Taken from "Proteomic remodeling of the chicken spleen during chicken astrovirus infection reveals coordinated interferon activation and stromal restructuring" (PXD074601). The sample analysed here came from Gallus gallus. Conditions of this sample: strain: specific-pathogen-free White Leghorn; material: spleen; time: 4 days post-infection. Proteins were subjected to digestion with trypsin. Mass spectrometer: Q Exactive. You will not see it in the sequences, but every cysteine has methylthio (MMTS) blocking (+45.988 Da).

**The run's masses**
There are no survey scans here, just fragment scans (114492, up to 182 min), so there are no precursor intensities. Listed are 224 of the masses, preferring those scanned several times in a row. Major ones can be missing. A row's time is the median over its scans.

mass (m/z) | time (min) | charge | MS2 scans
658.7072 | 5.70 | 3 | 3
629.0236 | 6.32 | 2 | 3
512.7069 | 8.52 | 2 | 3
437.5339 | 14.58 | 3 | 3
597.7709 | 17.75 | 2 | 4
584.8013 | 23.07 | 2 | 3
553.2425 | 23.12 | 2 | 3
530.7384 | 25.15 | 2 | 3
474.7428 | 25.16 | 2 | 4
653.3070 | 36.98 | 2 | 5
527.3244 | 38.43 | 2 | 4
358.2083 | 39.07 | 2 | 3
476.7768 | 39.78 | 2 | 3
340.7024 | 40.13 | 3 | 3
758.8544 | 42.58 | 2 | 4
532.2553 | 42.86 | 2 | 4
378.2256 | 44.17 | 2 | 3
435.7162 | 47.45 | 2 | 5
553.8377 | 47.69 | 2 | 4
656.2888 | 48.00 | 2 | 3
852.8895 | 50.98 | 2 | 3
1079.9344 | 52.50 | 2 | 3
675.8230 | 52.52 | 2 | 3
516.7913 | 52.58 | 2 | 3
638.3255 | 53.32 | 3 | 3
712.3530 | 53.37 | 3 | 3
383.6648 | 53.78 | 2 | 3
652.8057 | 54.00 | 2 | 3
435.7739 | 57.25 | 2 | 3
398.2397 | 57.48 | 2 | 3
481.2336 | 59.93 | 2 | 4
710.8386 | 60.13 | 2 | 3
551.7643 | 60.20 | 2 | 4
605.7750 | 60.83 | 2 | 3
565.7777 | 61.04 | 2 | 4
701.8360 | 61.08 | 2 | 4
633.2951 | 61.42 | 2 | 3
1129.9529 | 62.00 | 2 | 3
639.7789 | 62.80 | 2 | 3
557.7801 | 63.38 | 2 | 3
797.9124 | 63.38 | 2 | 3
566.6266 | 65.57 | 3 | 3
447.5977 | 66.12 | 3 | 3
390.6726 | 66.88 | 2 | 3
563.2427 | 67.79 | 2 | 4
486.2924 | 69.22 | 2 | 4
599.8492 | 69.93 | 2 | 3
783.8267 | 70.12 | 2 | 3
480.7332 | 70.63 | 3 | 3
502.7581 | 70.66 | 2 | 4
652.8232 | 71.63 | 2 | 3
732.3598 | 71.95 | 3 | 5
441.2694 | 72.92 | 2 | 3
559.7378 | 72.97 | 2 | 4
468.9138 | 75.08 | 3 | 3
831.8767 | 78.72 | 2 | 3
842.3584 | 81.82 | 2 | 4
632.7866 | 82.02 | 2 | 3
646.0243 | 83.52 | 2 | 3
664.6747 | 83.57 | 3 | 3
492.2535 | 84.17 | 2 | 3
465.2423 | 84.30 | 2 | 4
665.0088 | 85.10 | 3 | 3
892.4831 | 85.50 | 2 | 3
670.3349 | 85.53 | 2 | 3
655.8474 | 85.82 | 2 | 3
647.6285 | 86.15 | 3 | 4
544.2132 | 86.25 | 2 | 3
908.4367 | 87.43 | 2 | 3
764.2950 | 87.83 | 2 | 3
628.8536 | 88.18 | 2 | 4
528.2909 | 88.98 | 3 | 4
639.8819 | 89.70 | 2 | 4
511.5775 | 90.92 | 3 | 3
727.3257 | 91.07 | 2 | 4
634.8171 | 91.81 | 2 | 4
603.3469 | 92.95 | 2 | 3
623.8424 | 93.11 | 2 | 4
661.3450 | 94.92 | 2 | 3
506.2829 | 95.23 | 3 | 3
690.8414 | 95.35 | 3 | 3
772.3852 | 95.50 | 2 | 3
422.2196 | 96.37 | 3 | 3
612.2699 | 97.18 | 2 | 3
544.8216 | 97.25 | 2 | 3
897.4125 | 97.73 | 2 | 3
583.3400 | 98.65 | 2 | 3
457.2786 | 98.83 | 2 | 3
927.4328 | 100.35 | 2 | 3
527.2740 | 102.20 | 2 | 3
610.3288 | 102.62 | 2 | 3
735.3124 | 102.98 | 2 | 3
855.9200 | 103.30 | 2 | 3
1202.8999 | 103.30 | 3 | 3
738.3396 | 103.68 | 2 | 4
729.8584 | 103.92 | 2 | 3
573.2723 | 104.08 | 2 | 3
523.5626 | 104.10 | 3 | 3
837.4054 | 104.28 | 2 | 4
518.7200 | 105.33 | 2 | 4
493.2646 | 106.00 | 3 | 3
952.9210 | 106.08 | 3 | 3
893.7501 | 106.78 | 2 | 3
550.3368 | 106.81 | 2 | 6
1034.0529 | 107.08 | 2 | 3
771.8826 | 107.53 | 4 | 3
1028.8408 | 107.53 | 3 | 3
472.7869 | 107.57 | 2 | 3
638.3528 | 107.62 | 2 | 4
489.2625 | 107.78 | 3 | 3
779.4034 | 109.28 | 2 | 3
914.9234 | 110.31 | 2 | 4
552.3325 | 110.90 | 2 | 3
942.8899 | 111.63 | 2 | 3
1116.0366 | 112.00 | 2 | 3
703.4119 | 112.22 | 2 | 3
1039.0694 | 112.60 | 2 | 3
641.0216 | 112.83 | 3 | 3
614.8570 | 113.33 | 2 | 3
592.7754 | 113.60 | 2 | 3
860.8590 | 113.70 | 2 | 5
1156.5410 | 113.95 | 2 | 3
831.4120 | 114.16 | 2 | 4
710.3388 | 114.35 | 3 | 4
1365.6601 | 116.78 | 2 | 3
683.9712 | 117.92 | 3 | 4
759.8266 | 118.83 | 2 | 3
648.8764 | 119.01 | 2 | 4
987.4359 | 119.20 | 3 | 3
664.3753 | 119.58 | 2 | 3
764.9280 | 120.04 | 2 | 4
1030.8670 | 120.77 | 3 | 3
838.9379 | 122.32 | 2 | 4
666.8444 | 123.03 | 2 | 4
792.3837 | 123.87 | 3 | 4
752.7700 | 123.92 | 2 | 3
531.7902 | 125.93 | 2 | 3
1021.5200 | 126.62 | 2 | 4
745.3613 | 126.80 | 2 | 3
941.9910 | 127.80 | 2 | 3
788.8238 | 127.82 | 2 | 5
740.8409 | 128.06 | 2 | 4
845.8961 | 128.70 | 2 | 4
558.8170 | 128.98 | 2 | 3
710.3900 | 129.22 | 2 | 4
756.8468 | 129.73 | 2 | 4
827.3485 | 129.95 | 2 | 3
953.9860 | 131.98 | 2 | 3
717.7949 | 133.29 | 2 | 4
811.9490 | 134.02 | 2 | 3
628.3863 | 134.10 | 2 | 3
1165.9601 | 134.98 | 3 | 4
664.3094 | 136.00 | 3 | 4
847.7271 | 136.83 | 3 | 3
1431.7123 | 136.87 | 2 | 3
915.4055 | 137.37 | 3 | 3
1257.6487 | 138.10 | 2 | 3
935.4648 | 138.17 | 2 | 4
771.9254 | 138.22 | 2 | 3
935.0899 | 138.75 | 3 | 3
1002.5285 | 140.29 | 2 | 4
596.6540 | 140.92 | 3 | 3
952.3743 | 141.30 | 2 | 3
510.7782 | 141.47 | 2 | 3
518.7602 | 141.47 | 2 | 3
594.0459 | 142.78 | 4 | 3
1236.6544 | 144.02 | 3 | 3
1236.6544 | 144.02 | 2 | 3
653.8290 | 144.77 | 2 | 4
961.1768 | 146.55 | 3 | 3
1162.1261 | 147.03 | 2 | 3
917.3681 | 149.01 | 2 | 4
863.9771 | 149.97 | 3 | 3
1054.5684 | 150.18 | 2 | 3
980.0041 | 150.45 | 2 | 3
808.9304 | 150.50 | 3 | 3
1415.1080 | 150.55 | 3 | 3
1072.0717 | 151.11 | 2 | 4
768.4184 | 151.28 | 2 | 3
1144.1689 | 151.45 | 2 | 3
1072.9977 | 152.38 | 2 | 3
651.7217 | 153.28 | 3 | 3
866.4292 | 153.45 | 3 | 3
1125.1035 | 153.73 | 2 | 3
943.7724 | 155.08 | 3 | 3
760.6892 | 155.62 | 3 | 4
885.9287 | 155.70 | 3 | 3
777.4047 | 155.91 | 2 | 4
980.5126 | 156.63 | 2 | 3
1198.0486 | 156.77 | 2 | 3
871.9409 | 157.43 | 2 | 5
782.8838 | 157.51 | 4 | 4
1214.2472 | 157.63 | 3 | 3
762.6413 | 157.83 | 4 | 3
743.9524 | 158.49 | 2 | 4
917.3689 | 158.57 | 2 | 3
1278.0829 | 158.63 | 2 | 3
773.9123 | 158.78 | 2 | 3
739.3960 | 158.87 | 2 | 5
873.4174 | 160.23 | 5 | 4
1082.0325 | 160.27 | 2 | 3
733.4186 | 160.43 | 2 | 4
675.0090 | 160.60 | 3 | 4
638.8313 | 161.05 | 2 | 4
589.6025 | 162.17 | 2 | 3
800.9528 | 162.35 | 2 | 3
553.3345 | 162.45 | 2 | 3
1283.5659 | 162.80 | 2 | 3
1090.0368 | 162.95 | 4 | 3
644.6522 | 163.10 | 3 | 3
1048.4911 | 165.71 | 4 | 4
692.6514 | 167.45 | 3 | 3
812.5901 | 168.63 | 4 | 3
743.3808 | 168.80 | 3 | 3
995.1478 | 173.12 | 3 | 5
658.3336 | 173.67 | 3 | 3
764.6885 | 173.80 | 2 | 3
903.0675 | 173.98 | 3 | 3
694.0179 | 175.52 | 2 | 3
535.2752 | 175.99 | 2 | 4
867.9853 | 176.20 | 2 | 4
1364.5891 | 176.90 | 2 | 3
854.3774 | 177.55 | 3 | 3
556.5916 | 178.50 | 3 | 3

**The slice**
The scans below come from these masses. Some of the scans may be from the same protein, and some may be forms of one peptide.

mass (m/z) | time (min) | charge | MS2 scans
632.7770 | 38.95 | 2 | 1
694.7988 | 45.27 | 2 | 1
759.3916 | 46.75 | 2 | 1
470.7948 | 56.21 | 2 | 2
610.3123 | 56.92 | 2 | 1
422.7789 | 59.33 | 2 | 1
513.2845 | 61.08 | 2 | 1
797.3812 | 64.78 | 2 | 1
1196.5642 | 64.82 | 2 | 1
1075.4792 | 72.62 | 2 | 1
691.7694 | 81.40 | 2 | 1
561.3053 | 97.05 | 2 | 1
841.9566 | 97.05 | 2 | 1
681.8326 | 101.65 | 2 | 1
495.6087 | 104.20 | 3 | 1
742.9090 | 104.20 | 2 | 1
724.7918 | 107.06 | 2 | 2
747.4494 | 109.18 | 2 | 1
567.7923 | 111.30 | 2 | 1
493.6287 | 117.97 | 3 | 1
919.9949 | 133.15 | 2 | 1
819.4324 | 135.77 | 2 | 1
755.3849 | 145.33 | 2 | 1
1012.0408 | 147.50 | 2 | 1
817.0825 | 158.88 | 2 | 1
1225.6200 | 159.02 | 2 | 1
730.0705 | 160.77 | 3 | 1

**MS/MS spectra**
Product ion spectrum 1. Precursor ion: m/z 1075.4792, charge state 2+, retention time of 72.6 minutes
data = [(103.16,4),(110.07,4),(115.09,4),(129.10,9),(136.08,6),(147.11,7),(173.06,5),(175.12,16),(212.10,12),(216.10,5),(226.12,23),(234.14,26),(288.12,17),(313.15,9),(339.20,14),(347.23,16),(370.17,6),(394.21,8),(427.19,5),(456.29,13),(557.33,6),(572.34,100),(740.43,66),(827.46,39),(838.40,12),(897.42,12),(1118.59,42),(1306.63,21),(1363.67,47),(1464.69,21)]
Ranking: {"DGDEGPNTGGMGAYSPAPQISK as its M+1 isotope": 0.99}
Identified fragments:
* 147.11 = y1
* 234.14 = y2
* 347.23 = y3
* 572.34 = y5
* 740.43 = y7
* 827.46 = y8
* 1118.59 = y11
* 1306.63 = y13
* 1363.67 = y14
* 838.40 = y17++
* 173.06 = b2
* 129.10 = y1-H2O
* 212.10 = int. PN
* 216.10 = int. NT
* 226.12 = int. PQ
* 313.15 = int. PNT
* 339.20 = int. PQI
* 370.17 = int. GPNT
* 394.21 = int. PAPQ
* 427.19 = int. PNTGG
* 136.08 = immonium Y

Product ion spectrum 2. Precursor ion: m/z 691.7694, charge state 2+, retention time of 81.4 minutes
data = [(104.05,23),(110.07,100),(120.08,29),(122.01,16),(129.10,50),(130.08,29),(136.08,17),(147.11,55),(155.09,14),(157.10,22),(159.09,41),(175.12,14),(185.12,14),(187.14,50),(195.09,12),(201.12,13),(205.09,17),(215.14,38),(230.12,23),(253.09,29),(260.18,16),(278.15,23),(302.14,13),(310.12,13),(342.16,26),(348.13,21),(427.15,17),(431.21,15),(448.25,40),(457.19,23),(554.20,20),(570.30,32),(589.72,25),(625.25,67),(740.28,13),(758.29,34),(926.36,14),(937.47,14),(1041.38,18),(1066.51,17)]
Ranking: {"FGHDWDPTCMK": 0.99}
Identified fragments:
* 147.11 = y1
* 278.15 = y2
* 427.15 = y3
* 625.25 = y5
* 740.28 = y6
* 926.36 = y7
* 1041.38 = y8
* 589.72 = y9++
* 205.09 = b2
* 342.16 = b3
* 457.19 = b4
* 758.29 = b6
* 195.09 = int. GH
* 310.12 = int. GHD
* 554.20 = int. HDWD
* 104.05 = immonium M
* 110.07 = immonium H
* 120.08 = immonium F
* 159.09 = immonium W

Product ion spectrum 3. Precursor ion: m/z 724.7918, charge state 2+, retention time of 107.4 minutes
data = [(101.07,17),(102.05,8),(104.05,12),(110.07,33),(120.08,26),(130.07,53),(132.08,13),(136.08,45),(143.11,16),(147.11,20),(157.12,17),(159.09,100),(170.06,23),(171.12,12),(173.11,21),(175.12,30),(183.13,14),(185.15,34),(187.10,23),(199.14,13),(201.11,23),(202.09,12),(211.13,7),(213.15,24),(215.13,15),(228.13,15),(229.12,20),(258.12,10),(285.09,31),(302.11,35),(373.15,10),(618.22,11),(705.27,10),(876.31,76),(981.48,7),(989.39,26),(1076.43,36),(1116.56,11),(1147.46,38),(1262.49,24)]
Ranking: {"WDASLGNSYMCR": 0.99}
Identified fragments:
* 175.12 = y1
* 618.22 = y4
* 876.31 = y7
* 989.39 = y8
* 1076.43 = y9
* 1147.46 = y10
* 1262.49 = y11
* 302.11 = b2
* 373.15 = b3
* 104.05 = immonium M
* 136.08 = immonium Y
* 159.09 = immonium W

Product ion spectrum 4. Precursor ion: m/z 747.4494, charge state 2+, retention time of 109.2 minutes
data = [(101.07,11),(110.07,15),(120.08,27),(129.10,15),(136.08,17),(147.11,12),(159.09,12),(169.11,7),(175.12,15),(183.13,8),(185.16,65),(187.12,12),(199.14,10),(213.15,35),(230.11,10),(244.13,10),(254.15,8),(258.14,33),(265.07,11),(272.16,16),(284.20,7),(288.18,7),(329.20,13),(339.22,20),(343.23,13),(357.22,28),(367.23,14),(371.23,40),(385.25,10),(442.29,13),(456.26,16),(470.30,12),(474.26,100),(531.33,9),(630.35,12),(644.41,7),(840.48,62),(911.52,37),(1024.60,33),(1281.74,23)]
Ranking: {"IVSGIIAPLGVPTEK": 0.99}
Identified fragments:
* 147.11 = y1
* 474.26 = y4
* 630.35 = y6
* 840.48 = y8
* 911.52 = y9
* 456.26 = y9++
* 1024.60 = y10
* 1281.74 = y13
* 357.22 = b4
* 470.30 = b5
* 258.14 = y2-H2O
* 244.13 = int. VSG
* 254.15 = int. GVP
* 284.20 = int. GII
* 367.23 = int. PLGV
* 371.23 = int. SGII

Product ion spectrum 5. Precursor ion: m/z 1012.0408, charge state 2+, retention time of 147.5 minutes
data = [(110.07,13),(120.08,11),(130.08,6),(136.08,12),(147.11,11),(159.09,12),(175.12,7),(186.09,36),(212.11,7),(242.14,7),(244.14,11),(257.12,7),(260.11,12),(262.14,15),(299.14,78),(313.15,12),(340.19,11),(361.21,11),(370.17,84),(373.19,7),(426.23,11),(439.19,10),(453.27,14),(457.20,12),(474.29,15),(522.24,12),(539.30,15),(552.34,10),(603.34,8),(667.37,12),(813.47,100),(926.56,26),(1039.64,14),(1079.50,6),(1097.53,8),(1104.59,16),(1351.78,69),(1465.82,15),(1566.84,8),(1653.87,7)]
Ranking: {"(ac)-AANASTNPSQLLPLELVDK": 0.99}
Identified fragments:
* 147.11 = y1
* 262.14 = y2
* 361.21 = y3
* 603.34 = y5
* 813.47 = y7
* 926.56 = y8
* 1039.64 = y9
* 1351.78 = y12
* 1465.82 = y13
* 299.14 = b3
* 370.17 = b4
* 457.20 = b5
* 1097.53 = b11
* 439.19 = b5-H2O
* 1079.50 = b11-H2O
* 186.09 = int. AN
* 257.12 = int. ANA
* 313.15 = int. TNP
* 340.19 = int. PLE
* 426.23 = int. PSQL
* 453.27 = int. LPLE
* 552.34 = int. PLELV
* 667.37 = int. PLELVD

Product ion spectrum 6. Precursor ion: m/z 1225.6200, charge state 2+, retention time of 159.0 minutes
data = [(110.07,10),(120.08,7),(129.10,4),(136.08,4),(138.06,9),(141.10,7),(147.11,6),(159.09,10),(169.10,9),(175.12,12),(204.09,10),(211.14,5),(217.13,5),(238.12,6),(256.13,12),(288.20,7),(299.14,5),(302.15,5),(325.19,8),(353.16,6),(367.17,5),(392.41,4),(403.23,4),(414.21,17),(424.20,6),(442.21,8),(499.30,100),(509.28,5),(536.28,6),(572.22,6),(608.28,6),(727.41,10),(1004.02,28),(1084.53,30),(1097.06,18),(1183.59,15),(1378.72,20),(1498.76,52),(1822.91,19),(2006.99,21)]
Ranking: {"APSWPSPLNPFAVGGQDLDPLGGR as its M+2 isotope": 0.90}
Identified fragments:
* 175.12 = y1
* 499.30 = y5
* 727.41 = y7
* 1084.53 = y11
* 1183.59 = y12
* 1498.76 = y15
* 1004.02 = y20++
* 1097.06 = y21++
* 169.10 = b2
* 256.13 = b3
* 442.21 = b4
* 238.12 = b3-H2O
* 424.20 = b4-H2O
* 608.28 = b6-H2O
* 141.10 = a2
* 414.21 = a4
* 211.14 = int. PL
* 325.19 = int. PLN
* 120.08 = immonium F
* 159.09 = immonium W

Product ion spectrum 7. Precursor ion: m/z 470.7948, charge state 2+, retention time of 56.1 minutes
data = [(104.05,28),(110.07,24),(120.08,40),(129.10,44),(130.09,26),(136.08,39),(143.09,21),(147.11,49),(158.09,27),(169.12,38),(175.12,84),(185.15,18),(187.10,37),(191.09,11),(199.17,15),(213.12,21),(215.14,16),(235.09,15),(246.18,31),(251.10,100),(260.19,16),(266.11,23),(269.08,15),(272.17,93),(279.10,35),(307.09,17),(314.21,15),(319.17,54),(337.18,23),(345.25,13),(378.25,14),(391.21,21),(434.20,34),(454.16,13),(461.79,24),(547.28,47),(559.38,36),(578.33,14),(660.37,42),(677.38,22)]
Ranking: {"QGPVTIVVK": 0.99}
Identified fragments:
* 147.11 = y1
* 246.18 = y2
* 345.25 = y3
* 559.38 = y5
* 378.25 = y7++
* 130.09 = y1-NH3
* 266.11 = b3-NH3
* 578.33 = b6-H2O
* 158.09 = a2
* 461.79 = prec-H2O++
* 314.21 = int. VTI

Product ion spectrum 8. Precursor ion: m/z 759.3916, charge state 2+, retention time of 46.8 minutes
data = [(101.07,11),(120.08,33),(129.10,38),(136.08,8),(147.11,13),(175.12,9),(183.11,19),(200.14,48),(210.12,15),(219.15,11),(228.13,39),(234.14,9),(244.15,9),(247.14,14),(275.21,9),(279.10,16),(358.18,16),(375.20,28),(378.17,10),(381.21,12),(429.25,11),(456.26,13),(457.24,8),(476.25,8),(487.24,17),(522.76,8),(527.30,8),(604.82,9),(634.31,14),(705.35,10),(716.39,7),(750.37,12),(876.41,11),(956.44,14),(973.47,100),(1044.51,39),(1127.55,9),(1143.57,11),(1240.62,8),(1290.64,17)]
Ranking: {"QVFVAPGNAGTANSGK": 0.99}
Identified fragments:
* 147.11 = y1
* 476.25 = y5
* 634.31 = y7
* 705.35 = y8
* 876.41 = y10
* 973.47 = y11
* 487.24 = y11++
* 1044.51 = y12
* 522.76 = y12++
* 1143.57 = y13
* 1290.64 = y14
* 228.13 = b2
* 375.20 = b3
* 956.44 = y11-NH3
* 210.12 = b2-H2O
* 358.18 = b3-NH3
* 456.26 = b4-H2O
* 457.24 = b4-NH3
* 527.30 = b5-H2O
* 200.14 = a2
* 219.15 = int. VF-CO
* 247.14 = int. VF
* 120.08 = immonium F

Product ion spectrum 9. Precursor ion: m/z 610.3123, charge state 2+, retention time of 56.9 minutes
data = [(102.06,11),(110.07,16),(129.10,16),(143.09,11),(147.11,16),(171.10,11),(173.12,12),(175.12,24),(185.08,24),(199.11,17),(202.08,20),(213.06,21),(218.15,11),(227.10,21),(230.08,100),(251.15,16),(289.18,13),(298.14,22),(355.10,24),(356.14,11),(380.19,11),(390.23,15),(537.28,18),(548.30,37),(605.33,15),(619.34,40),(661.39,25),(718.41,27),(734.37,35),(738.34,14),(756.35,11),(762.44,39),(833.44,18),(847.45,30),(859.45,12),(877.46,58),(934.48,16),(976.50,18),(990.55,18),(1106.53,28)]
Ranking: {"IGDTVETLSER": 0.99}
Identified fragments:
* 175.12 = y1
* 605.33 = y5
* 734.37 = y6
* 833.44 = y7
* 934.48 = y8
* 1106.53 = y10
* 102.06 = immonium E

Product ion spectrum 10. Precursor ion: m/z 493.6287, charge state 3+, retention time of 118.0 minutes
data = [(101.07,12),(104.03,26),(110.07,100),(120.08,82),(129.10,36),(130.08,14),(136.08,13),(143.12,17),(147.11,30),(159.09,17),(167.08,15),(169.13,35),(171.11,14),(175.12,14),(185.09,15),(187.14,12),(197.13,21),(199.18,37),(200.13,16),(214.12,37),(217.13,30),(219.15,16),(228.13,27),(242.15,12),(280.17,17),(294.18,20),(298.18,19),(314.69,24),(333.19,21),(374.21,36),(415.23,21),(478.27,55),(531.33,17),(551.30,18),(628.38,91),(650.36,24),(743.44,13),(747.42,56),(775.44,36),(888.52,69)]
Ranking: {"ILNIHPSLLPSFK": 0.90}
Identified fragments:
* 147.11 = y1
* 294.18 = y2
* 478.27 = y4
* 775.44 = b7
* 888.52 = b8
* 129.10 = y1-H2O
* 199.18 = a2
* 280.17 = int. PSL-H2O
* 298.18 = int. PSL
* 110.07 = immonium H
* 120.08 = immonium F

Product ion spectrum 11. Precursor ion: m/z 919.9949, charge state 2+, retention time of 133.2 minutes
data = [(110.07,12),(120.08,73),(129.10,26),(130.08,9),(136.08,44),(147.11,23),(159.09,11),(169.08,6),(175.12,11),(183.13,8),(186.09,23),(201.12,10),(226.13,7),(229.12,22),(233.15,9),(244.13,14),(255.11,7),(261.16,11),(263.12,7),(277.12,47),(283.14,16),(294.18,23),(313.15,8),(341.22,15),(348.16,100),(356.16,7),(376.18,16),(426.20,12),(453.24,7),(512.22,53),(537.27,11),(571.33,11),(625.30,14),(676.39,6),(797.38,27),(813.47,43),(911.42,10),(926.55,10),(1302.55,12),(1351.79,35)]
Compared with scan 5, this peptide measures about 184.09 Da lighter. Shared peaks include that scan's y1, y7, y8 and y12. Shifted by that mass: that scan's b4 to 186.09 (b2 here).
Ranking: {"NASTNPSQLLPLELVDK": 0.90}
Identified fragments:
* 147.11 = y1
* 813.47 = y7
* 926.55 = y8
* 1351.79 = y12
* 676.39 = y12++
* 186.09 = b2
* 244.13 = y2-H2O
* 255.11 = b3-H2O
* 356.16 = b4-H2O
* 313.15 = int. TNP

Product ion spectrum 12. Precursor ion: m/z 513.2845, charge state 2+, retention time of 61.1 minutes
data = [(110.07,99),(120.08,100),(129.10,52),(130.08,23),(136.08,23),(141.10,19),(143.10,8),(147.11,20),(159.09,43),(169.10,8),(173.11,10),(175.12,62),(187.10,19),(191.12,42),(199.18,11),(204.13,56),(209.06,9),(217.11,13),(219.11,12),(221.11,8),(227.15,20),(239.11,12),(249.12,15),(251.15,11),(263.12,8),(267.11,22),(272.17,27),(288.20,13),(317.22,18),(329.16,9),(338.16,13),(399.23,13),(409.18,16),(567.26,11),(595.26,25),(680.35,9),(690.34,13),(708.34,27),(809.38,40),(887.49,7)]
Ranking: {"HEAAWLIGK as its M+1 isotope": 0.99}
Identified fragments:
* 147.11 = y1
* 204.13 = y2
* 317.22 = y3
* 887.49 = y8
* 267.11 = b2
* 409.18 = b4
* 595.26 = b5
* 708.34 = b6
* 690.34 = b6-H2O
* 239.11 = a2
* 567.26 = a5
* 680.35 = a6
* 329.16 = int. AAW
* 110.07 = immonium H
* 159.09 = immonium W

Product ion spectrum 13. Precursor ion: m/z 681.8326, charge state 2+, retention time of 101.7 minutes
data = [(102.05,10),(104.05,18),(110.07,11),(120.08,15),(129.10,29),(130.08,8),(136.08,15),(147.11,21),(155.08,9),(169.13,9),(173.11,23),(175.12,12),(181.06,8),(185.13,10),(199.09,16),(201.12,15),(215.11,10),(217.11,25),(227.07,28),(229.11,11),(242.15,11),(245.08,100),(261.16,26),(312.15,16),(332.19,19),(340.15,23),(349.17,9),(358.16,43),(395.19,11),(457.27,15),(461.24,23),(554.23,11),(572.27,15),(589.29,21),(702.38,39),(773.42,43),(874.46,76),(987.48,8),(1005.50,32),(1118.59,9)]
Ranking: {"EDLMTALQEANK": 0.99}
Identified fragments:
* 147.11 = y1
* 261.16 = y2
* 332.19 = y3
* 461.24 = y4
* 589.29 = y5
* 702.38 = y6
* 773.42 = y7
* 874.46 = y8
* 1005.50 = y9
* 1118.59 = y10
* 245.08 = b2
* 358.16 = b3
* 572.27 = y5-NH3
* 227.07 = b2-H2O
* 340.15 = b3-H2O
* 102.05 = a1
* 185.13 = int. AL
* 242.15 = int. LQ
* 104.05 = immonium M

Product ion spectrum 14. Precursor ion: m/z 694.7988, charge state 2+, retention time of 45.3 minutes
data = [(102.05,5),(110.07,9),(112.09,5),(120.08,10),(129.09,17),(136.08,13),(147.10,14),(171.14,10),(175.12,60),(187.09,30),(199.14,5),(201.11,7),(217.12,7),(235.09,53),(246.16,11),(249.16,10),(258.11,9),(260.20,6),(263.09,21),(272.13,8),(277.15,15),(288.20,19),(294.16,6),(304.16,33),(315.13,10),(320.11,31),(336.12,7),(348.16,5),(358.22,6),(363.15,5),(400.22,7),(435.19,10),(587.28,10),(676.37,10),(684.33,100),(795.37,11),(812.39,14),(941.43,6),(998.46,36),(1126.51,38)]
Ranking: {"CLGAGEQPGPEER": 0.99}
Identified fragments:
* 175.12 = y1
* 304.16 = y2
* 587.28 = y5
* 684.33 = y6
* 812.39 = y7
* 941.43 = y8
* 998.46 = y9
* 1126.51 = y11
* 263.09 = b2
* 320.11 = b3
* 795.37 = y7-NH3
* 235.09 = a2
* 258.11 = int. EQ
* 315.13 = int. GEQ
* 102.05 = immonium E
* 112.09 = immonium R-NH3

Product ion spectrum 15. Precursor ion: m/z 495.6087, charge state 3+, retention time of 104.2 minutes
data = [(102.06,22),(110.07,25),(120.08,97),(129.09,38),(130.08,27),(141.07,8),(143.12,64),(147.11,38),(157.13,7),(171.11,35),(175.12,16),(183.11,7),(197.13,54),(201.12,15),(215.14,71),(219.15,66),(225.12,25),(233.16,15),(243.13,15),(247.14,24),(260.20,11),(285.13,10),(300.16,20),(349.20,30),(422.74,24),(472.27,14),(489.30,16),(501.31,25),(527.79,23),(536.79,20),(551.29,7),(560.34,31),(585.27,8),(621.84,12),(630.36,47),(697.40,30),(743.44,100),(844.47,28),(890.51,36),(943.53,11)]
Ranking: {"ELGLEVFHAGTALK": 0.99}
Identified fragments:
* 147.11 = y1
* 260.20 = y2
* 489.30 = y5
* 560.34 = y6
* 697.40 = y7
* 349.20 = y7++
* 844.47 = y8
* 422.74 = y8++
* 943.53 = y9
* 472.27 = y9++
* 536.79 = y10++
* 621.84 = y12++
* 243.13 = b2
* 300.16 = b3
* 130.08 = y1-NH3
* 527.79 = y10-H2O++
* 225.12 = b2-H2O
* 102.06 = a1
* 215.14 = a2
* 143.12 = int. LG-CO
* 171.11 = int. LG
* 285.13 = int. FH
* 110.07 = immonium H
* 120.08 = immonium F
Apparently also in the isolation window: VFLENVIR/2 at m/z 495.29, with y1 175.12, b2 247.14, y4 501.31, y5 630.36, y6 743.44, y7 890.51

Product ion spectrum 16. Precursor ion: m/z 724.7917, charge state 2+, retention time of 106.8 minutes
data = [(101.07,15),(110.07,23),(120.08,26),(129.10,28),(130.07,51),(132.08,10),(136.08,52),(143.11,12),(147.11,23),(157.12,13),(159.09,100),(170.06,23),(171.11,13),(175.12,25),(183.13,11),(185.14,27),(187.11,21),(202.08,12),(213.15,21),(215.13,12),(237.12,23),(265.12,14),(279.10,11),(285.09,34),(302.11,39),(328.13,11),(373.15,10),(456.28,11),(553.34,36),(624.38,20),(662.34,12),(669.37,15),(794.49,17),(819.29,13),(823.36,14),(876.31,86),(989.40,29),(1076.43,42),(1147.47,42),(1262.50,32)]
Same precursor as scan 3. Recurring here: that scan's b2, b3, y1, y7, y8, y9, y10 and y11.
Ranking: {"WDASLGNSYMCR": 0.99}
Identified fragments:
* 175.12 = y1
* 819.29 = y6
* 876.31 = y7
* 989.40 = y8
* 1076.43 = y9
* 1147.47 = y10
* 1262.50 = y11
* 302.11 = b2
* 373.15 = b3
* 171.11 = int. LG
* 202.08 = int. NS
* 136.08 = immonium Y
* 159.09 = immonium W

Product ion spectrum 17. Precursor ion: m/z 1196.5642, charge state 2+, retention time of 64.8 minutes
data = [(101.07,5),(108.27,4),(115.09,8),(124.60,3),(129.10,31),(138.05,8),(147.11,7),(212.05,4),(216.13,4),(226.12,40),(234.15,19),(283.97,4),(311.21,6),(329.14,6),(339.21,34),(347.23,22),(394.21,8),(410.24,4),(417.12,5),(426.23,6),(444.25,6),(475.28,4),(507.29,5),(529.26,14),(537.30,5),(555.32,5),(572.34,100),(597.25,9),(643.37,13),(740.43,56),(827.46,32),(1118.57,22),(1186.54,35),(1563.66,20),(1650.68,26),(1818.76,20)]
Ranking: {"LKDGDEGPNTGGMGAYSPAPQISK as its M+2 isotope": 0.60, "LKDGDEGPN(deam)TGGMGAYSPAPQISK as its M+1 isotope": 0.30}
Identified fragments (first sequence):
* 147.11 = y1
* 234.15 = y2
* 347.23 = y3
* 475.28 = y4
* 572.34 = y5
* 643.37 = y6
* 740.43 = y7
* 827.46 = y8
* 1118.57 = y11
* 529.26 = b5
* 1563.66 = b16
* 129.10 = y1-H2O
* 216.13 = y2-H2O
* 555.32 = y5-NH3
* 226.12 = int. PQ
* 394.21 = int. PAPQ
* 417.12 = int. DGDE
* 426.23 = int. PQIS
* 507.29 = int. PAPQI
* 101.07 = immonium Q

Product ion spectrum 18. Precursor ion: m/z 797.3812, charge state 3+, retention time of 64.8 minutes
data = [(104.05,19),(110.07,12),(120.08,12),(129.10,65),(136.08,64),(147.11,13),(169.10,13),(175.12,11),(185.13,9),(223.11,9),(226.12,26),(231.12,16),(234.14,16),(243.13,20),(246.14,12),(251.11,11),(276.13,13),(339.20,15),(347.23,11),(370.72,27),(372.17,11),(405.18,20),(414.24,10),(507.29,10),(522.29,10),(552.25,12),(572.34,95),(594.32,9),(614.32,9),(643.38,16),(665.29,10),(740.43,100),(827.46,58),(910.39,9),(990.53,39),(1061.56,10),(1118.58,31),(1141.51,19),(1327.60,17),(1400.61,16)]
Ranking: {"LKDGDEGPNTGGMGAYSPAPQISK": 0.99}
Identified fragments:
* 147.11 = y1
* 234.14 = y2
* 347.23 = y3
* 572.34 = y5
* 643.38 = y6
* 740.43 = y7
* 370.72 = y7++
* 827.46 = y8
* 990.53 = y9
* 1061.56 = y10
* 1118.58 = y11
* 414.24 = b4
* 1141.51 = b12
* 665.29 = b14++
* 1400.61 = b15
* 129.10 = y1-H2O
* 339.20 = b3-H2O
* 169.10 = int. PA
* 226.12 = int. PQ
* 507.29 = int. PAPQI
* 104.05 = immonium M
* 136.08 = immonium Y

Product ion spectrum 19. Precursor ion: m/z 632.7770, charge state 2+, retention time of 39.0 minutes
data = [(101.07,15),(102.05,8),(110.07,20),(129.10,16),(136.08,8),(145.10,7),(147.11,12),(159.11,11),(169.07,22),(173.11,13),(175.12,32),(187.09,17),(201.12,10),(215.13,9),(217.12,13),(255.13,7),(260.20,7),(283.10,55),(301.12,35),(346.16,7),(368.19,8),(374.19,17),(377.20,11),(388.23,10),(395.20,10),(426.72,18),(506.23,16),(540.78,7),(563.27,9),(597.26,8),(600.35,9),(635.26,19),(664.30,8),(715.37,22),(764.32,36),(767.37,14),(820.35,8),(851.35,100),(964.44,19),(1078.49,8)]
Ranking: {"EGNLSEEEMAR": 0.99}
Identified fragments:
* 175.12 = y1
* 377.20 = y3
* 764.32 = y6
* 851.35 = y7
* 964.44 = y8
* 1078.49 = y9
* 283.10 = b3-H2O
* 102.05 = a1
* 201.12 = int. LS

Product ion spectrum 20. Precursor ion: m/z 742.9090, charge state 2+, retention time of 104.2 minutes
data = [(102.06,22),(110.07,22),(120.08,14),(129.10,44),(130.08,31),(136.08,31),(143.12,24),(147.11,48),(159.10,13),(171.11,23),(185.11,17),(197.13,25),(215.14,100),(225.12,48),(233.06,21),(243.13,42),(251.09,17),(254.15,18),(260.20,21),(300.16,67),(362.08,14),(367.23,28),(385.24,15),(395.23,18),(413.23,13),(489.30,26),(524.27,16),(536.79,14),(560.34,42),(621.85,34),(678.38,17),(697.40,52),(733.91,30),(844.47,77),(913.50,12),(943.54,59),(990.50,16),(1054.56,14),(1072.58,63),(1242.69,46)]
The same neutral mass as scan 15, in a different charge state and at about the same time. Shared peaks include that scan's y2, y5, y6, y7, y8, y9, y10++ and y12++.
Ranking: {"ELGLEVFHAGTALK": 0.99}
Identified fragments:
* 147.11 = y1
* 260.20 = y2
* 489.30 = y5
* 560.34 = y6
* 697.40 = y7
* 844.47 = y8
* 943.54 = y9
* 1072.58 = y10
* 536.79 = y10++
* 1242.69 = y12
* 621.85 = y12++
* 678.38 = y13++
* 243.13 = b2
* 300.16 = b3
* 1054.56 = y10-H2O
* 225.12 = b2-H2O
* 395.23 = b4-H2O
* 524.27 = b5-H2O
* 102.06 = a1
* 215.14 = a2
* 733.91 = prec-H2O++
* 143.12 = int. LG-CO
* 171.11 = int. LG
* 110.07 = immonium H
* 120.08 = immonium F

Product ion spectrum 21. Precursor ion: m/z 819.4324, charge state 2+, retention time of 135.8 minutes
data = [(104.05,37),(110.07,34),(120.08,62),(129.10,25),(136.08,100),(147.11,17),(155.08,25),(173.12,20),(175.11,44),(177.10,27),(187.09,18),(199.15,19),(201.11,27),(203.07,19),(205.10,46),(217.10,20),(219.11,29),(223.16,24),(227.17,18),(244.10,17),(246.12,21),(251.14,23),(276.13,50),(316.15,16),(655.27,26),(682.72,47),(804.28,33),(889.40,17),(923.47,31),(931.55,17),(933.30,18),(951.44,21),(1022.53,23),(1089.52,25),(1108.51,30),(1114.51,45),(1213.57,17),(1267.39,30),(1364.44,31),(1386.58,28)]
Ranking: {"SDLYEVMQAVINKK": 0.60}
Identified fragments:
* 147.11 = y1
* 931.55 = y8
* 316.15 = b3
* 104.05 = immonium M
* 136.08 = immonium Y
Apparently also in the isolation window: GFAFVYFENVEDAK/2 at m/z 818.39, with b2 205.10, b3 276.13, y8 951.44, y9 1114.51, y10 1213.57

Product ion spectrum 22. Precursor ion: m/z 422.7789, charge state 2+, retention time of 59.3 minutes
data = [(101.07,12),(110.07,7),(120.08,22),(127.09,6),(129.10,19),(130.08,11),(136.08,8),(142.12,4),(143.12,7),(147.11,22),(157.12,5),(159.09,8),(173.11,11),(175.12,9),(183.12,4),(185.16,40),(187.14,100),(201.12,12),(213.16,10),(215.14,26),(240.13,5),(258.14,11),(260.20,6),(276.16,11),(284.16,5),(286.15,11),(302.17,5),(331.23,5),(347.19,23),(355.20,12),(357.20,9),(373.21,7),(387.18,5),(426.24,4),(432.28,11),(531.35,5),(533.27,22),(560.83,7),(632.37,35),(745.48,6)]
Ranking: {"VLTVTAIK": 0.98}
Identified fragments:
* 147.11 = y1
* 260.20 = y2
* 331.23 = y3
* 432.28 = y4
* 531.35 = y5
* 745.48 = y7
* 213.16 = b2
* 185.16 = a2

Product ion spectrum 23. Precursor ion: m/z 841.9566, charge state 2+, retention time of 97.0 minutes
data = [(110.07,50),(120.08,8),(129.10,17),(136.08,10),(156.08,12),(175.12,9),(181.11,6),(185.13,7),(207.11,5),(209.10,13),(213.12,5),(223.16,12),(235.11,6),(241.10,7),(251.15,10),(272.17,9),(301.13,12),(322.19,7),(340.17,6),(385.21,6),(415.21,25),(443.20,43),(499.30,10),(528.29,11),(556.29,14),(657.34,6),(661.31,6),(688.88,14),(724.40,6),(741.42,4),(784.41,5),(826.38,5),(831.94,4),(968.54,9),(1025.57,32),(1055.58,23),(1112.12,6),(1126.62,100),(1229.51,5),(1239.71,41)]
Ranking: {"AYAHITGGGLLENIPR as its M+1 isotope": 0.99}
Identified fragments:
* 175.12 = y1
* 272.17 = y2
* 499.30 = y4
* 741.42 = y6
* 968.54 = y9
* 1025.57 = y10
* 1126.62 = y11
* 1239.71 = y12
* 688.88 = y13++
* 724.40 = y14++
* 235.11 = b2
* 443.20 = b4
* 556.29 = b5
* 657.34 = b6
* 207.11 = a2
* 415.21 = a4
* 528.29 = a5
* 181.11 = int. AH-CO
* 209.10 = int. AH
* 223.16 = int. HI-CO
* 251.15 = int. HI
* 322.19 = int. AHI
* 110.07 = immonium H
* 136.08 = immonium Y

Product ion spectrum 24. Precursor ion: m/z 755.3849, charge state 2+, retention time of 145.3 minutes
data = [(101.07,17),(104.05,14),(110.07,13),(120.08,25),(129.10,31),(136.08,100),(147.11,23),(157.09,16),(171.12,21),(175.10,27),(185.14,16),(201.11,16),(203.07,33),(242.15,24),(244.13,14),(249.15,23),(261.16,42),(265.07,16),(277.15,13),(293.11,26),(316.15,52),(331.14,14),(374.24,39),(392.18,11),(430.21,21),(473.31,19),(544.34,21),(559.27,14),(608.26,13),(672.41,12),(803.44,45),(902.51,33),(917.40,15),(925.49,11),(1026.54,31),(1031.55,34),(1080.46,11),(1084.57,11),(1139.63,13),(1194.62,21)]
Ranking: {"SDLYEVMQAVINK": 0.99}
Identified fragments:
* 147.11 = y1
* 261.16 = y2
* 374.24 = y3
* 473.31 = y4
* 544.34 = y5
* 672.41 = y6
* 803.44 = y7
* 902.51 = y8
* 1031.55 = y9
* 1194.62 = y10
* 316.15 = b3
* 608.26 = b5
* 293.11 = int. YE
* 331.14 = int. MQA
* 392.18 = int. DLY
* 430.21 = int. VMQA
* 104.05 = immonium M
* 136.08 = immonium Y

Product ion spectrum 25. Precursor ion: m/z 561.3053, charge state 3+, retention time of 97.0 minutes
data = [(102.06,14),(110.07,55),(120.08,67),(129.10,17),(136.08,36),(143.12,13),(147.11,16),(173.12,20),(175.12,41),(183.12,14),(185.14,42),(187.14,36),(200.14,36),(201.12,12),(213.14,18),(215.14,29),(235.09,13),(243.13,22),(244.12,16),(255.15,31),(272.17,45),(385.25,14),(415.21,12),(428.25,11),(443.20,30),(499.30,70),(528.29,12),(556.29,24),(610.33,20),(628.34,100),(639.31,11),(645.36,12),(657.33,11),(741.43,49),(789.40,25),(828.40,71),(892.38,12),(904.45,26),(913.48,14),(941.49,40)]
Ranking: {"AYAHITGGGLLENIPR": 0.99}
Identified fragments:
* 175.12 = y1
* 272.17 = y2
* 385.25 = y3
* 499.30 = y4
* 628.34 = y5
* 741.43 = y6
* 443.20 = b4
* 556.29 = b5
* 657.33 = b6
* 828.40 = b9
* 941.49 = b10
* 255.15 = y2-NH3
* 610.33 = y5-H2O
* 415.21 = a4
* 528.29 = a5
* 215.14 = int. IT
* 243.13 = int. LE
* 102.06 = immonium E
* 110.07 = immonium H
* 136.08 = immonium Y

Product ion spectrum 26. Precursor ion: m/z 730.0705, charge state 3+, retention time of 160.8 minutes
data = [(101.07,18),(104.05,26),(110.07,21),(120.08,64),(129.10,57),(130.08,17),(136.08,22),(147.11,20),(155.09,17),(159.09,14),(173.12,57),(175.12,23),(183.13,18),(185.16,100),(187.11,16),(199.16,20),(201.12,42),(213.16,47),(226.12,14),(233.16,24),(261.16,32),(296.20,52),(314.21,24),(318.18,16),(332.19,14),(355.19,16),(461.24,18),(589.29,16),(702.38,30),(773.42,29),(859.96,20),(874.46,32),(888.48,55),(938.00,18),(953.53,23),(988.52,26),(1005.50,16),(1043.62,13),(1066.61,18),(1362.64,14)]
Compared with scan 13, the neutral mass is about 825.54 Da heavier. Shared peaks include that scan's y2, y3, y4, y5, y6, y7, y8 and y9.
Ranking: {"VLTVTAIKEDLMTALQEANK": 0.99}
Identified fragments:
* 147.11 = y1
* 261.16 = y2
* 332.19 = y3
* 461.24 = y4
* 589.29 = y5
* 702.38 = y6
* 773.42 = y7
* 874.46 = y8
* 1005.50 = y9
* 1362.64 = y12
* 888.48 = y16++
* 938.00 = y17++
* 988.52 = y18++
* 213.16 = b2
* 314.21 = b3
* 296.20 = b3-H2O
* 101.07 = immonium Q
* 104.05 = immonium M

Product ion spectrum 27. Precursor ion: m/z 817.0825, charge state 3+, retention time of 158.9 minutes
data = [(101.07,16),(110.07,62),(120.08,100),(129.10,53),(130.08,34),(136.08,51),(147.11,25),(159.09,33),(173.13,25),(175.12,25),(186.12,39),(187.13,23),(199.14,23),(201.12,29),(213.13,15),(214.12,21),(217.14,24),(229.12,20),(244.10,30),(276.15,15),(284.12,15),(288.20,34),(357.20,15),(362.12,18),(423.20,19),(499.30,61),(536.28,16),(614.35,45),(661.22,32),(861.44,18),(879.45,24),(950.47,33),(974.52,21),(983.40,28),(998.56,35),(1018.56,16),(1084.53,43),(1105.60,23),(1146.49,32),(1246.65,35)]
Ranking: {"APSWPSPLNPFAVGGQDLDPLGGR as its M+1 isotope": 0.60}
Identified fragments:
* 175.12 = y1
* 499.30 = y5
* 1084.53 = y11
* 950.47 = b9
* 214.12 = int. VGG
* 101.07 = immonium Q
* 120.08 = immonium F

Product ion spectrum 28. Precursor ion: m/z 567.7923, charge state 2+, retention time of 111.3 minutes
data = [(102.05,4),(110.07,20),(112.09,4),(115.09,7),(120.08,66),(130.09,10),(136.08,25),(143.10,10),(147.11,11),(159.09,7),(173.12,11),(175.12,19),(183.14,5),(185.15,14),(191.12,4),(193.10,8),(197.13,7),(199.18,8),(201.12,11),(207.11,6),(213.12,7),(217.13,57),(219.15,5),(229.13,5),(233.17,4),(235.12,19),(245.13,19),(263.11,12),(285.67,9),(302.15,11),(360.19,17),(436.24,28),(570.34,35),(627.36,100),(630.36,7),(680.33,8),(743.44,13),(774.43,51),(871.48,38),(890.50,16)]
Ranking: {"FDPFGPLGAGR as its M+1 isotope": 0.99}
Identified fragments:
* 175.12 = y1
* 570.34 = y6
* 285.67 = y6++
* 627.36 = y7
* 774.43 = y8
* 871.48 = y9
* 436.24 = y9++
* 245.13 = int. PF
* 112.09 = immonium R-NH3
* 120.08 = immonium F

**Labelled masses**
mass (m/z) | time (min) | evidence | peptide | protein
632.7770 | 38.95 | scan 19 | EGNLSEEEMAR | GART
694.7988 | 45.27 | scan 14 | CLGAGEQPGPEER | PSMF1
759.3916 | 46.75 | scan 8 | QVFVAPGNAGTANSGK | GART
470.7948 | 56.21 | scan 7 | QGPVTIVVK | LAMP2
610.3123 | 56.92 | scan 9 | IGDTVETLSER | GART
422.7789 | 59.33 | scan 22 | VLTVTAIK | GART
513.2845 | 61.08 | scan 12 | HEAAWLIGK as its M+1 isotope | GART
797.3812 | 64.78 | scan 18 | LKDGDEGPNTGGMGAYSPAPQISK | GART
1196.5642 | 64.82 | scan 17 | LKDGDEGPNTGGMGAYSPAPQISK as its M+2 isotope (uncertain) | GART
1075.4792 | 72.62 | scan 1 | DGDEGPNTGGMGAYSPAPQISK as its M+1 isotope | GART
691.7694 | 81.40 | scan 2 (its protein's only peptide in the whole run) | FGHDWDPTCMK | TXNL4A (rests on one peptide)
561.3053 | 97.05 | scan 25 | AYAHITGGGLLENIPR | GART
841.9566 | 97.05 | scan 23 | AYAHITGGGLLENIPR as its M+1 isotope | GART
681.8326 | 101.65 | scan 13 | EDLMTALQEANK | GART
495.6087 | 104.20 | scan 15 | ELGLEVFHAGTALK | GART
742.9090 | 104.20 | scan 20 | ELGLEVFHAGTALK | GART
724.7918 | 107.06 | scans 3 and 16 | WDASLGNSYMCR | LAMP2
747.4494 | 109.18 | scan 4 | IVSGIIAPLGVPTEK | PSMF1
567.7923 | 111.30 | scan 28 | FDPFGPLGAGR as its M+1 isotope | PSMF1
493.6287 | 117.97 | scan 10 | ILNIHPSLLPSFK | GART
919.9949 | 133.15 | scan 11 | NASTNPSQLLPLELVDK | LSM5
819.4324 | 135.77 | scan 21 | SDLYEVMQAVINKK (uncertain) | GART, if the peptide is right
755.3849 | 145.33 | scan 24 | SDLYEVMQAVINK | GART
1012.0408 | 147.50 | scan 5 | (ac)-AANASTNPSQLLPLELVDK | LSM5
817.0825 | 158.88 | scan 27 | APSWPSPLNPFAVGGQDLDPLGGR as its M+1 isotope (uncertain) | PSMF1, if the peptide is right
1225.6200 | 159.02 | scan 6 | APSWPSPLNPFAVGGQDLDPLGGR as its M+2 isotope | PSMF1
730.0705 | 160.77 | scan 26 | VLTVTAIKEDLMTALQEANK | GART

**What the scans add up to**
- Scans 1, 8, 9, 10, 12, 13, 15, 17, 18, 19, 20, 22, 23, 24, 25 and 26: 13 peptides of Trifunctional purine biosynthetic protein adenosine-3 (GART, P21872). These scans cover residues 29-44, 221-244, 307-319, 362-375, 386-405, 676-691, 718-728, 755-763, 907-919 and 961-971 of its 1003 residues. Scan 21 may belong here too.
- Scans 3, 7 and 16: 2 peptides of Lysosome-associated membrane glycoprotein 2 (LAMP2, Q90617). These scans cover residues 131-139 and 335-346 of its 425 residues.
- Scans 4, 6, 14 and 28: 4 peptides of Proteasome inhibitor PI31 subunit (PSMF1, Q5ZJL3). These scans cover residues 37-49, 134-148, 181-204 and 243-253 of its 271 residues. Scan 27 may belong here too.
- Scans 5 and 11: 2 peptides of LSM5 homolog, U6 small nuclear RNA and mRNA degradation associated (LSM5, A0A8V0Z3T9). These scans cover residues 2-20 of its 71 residues.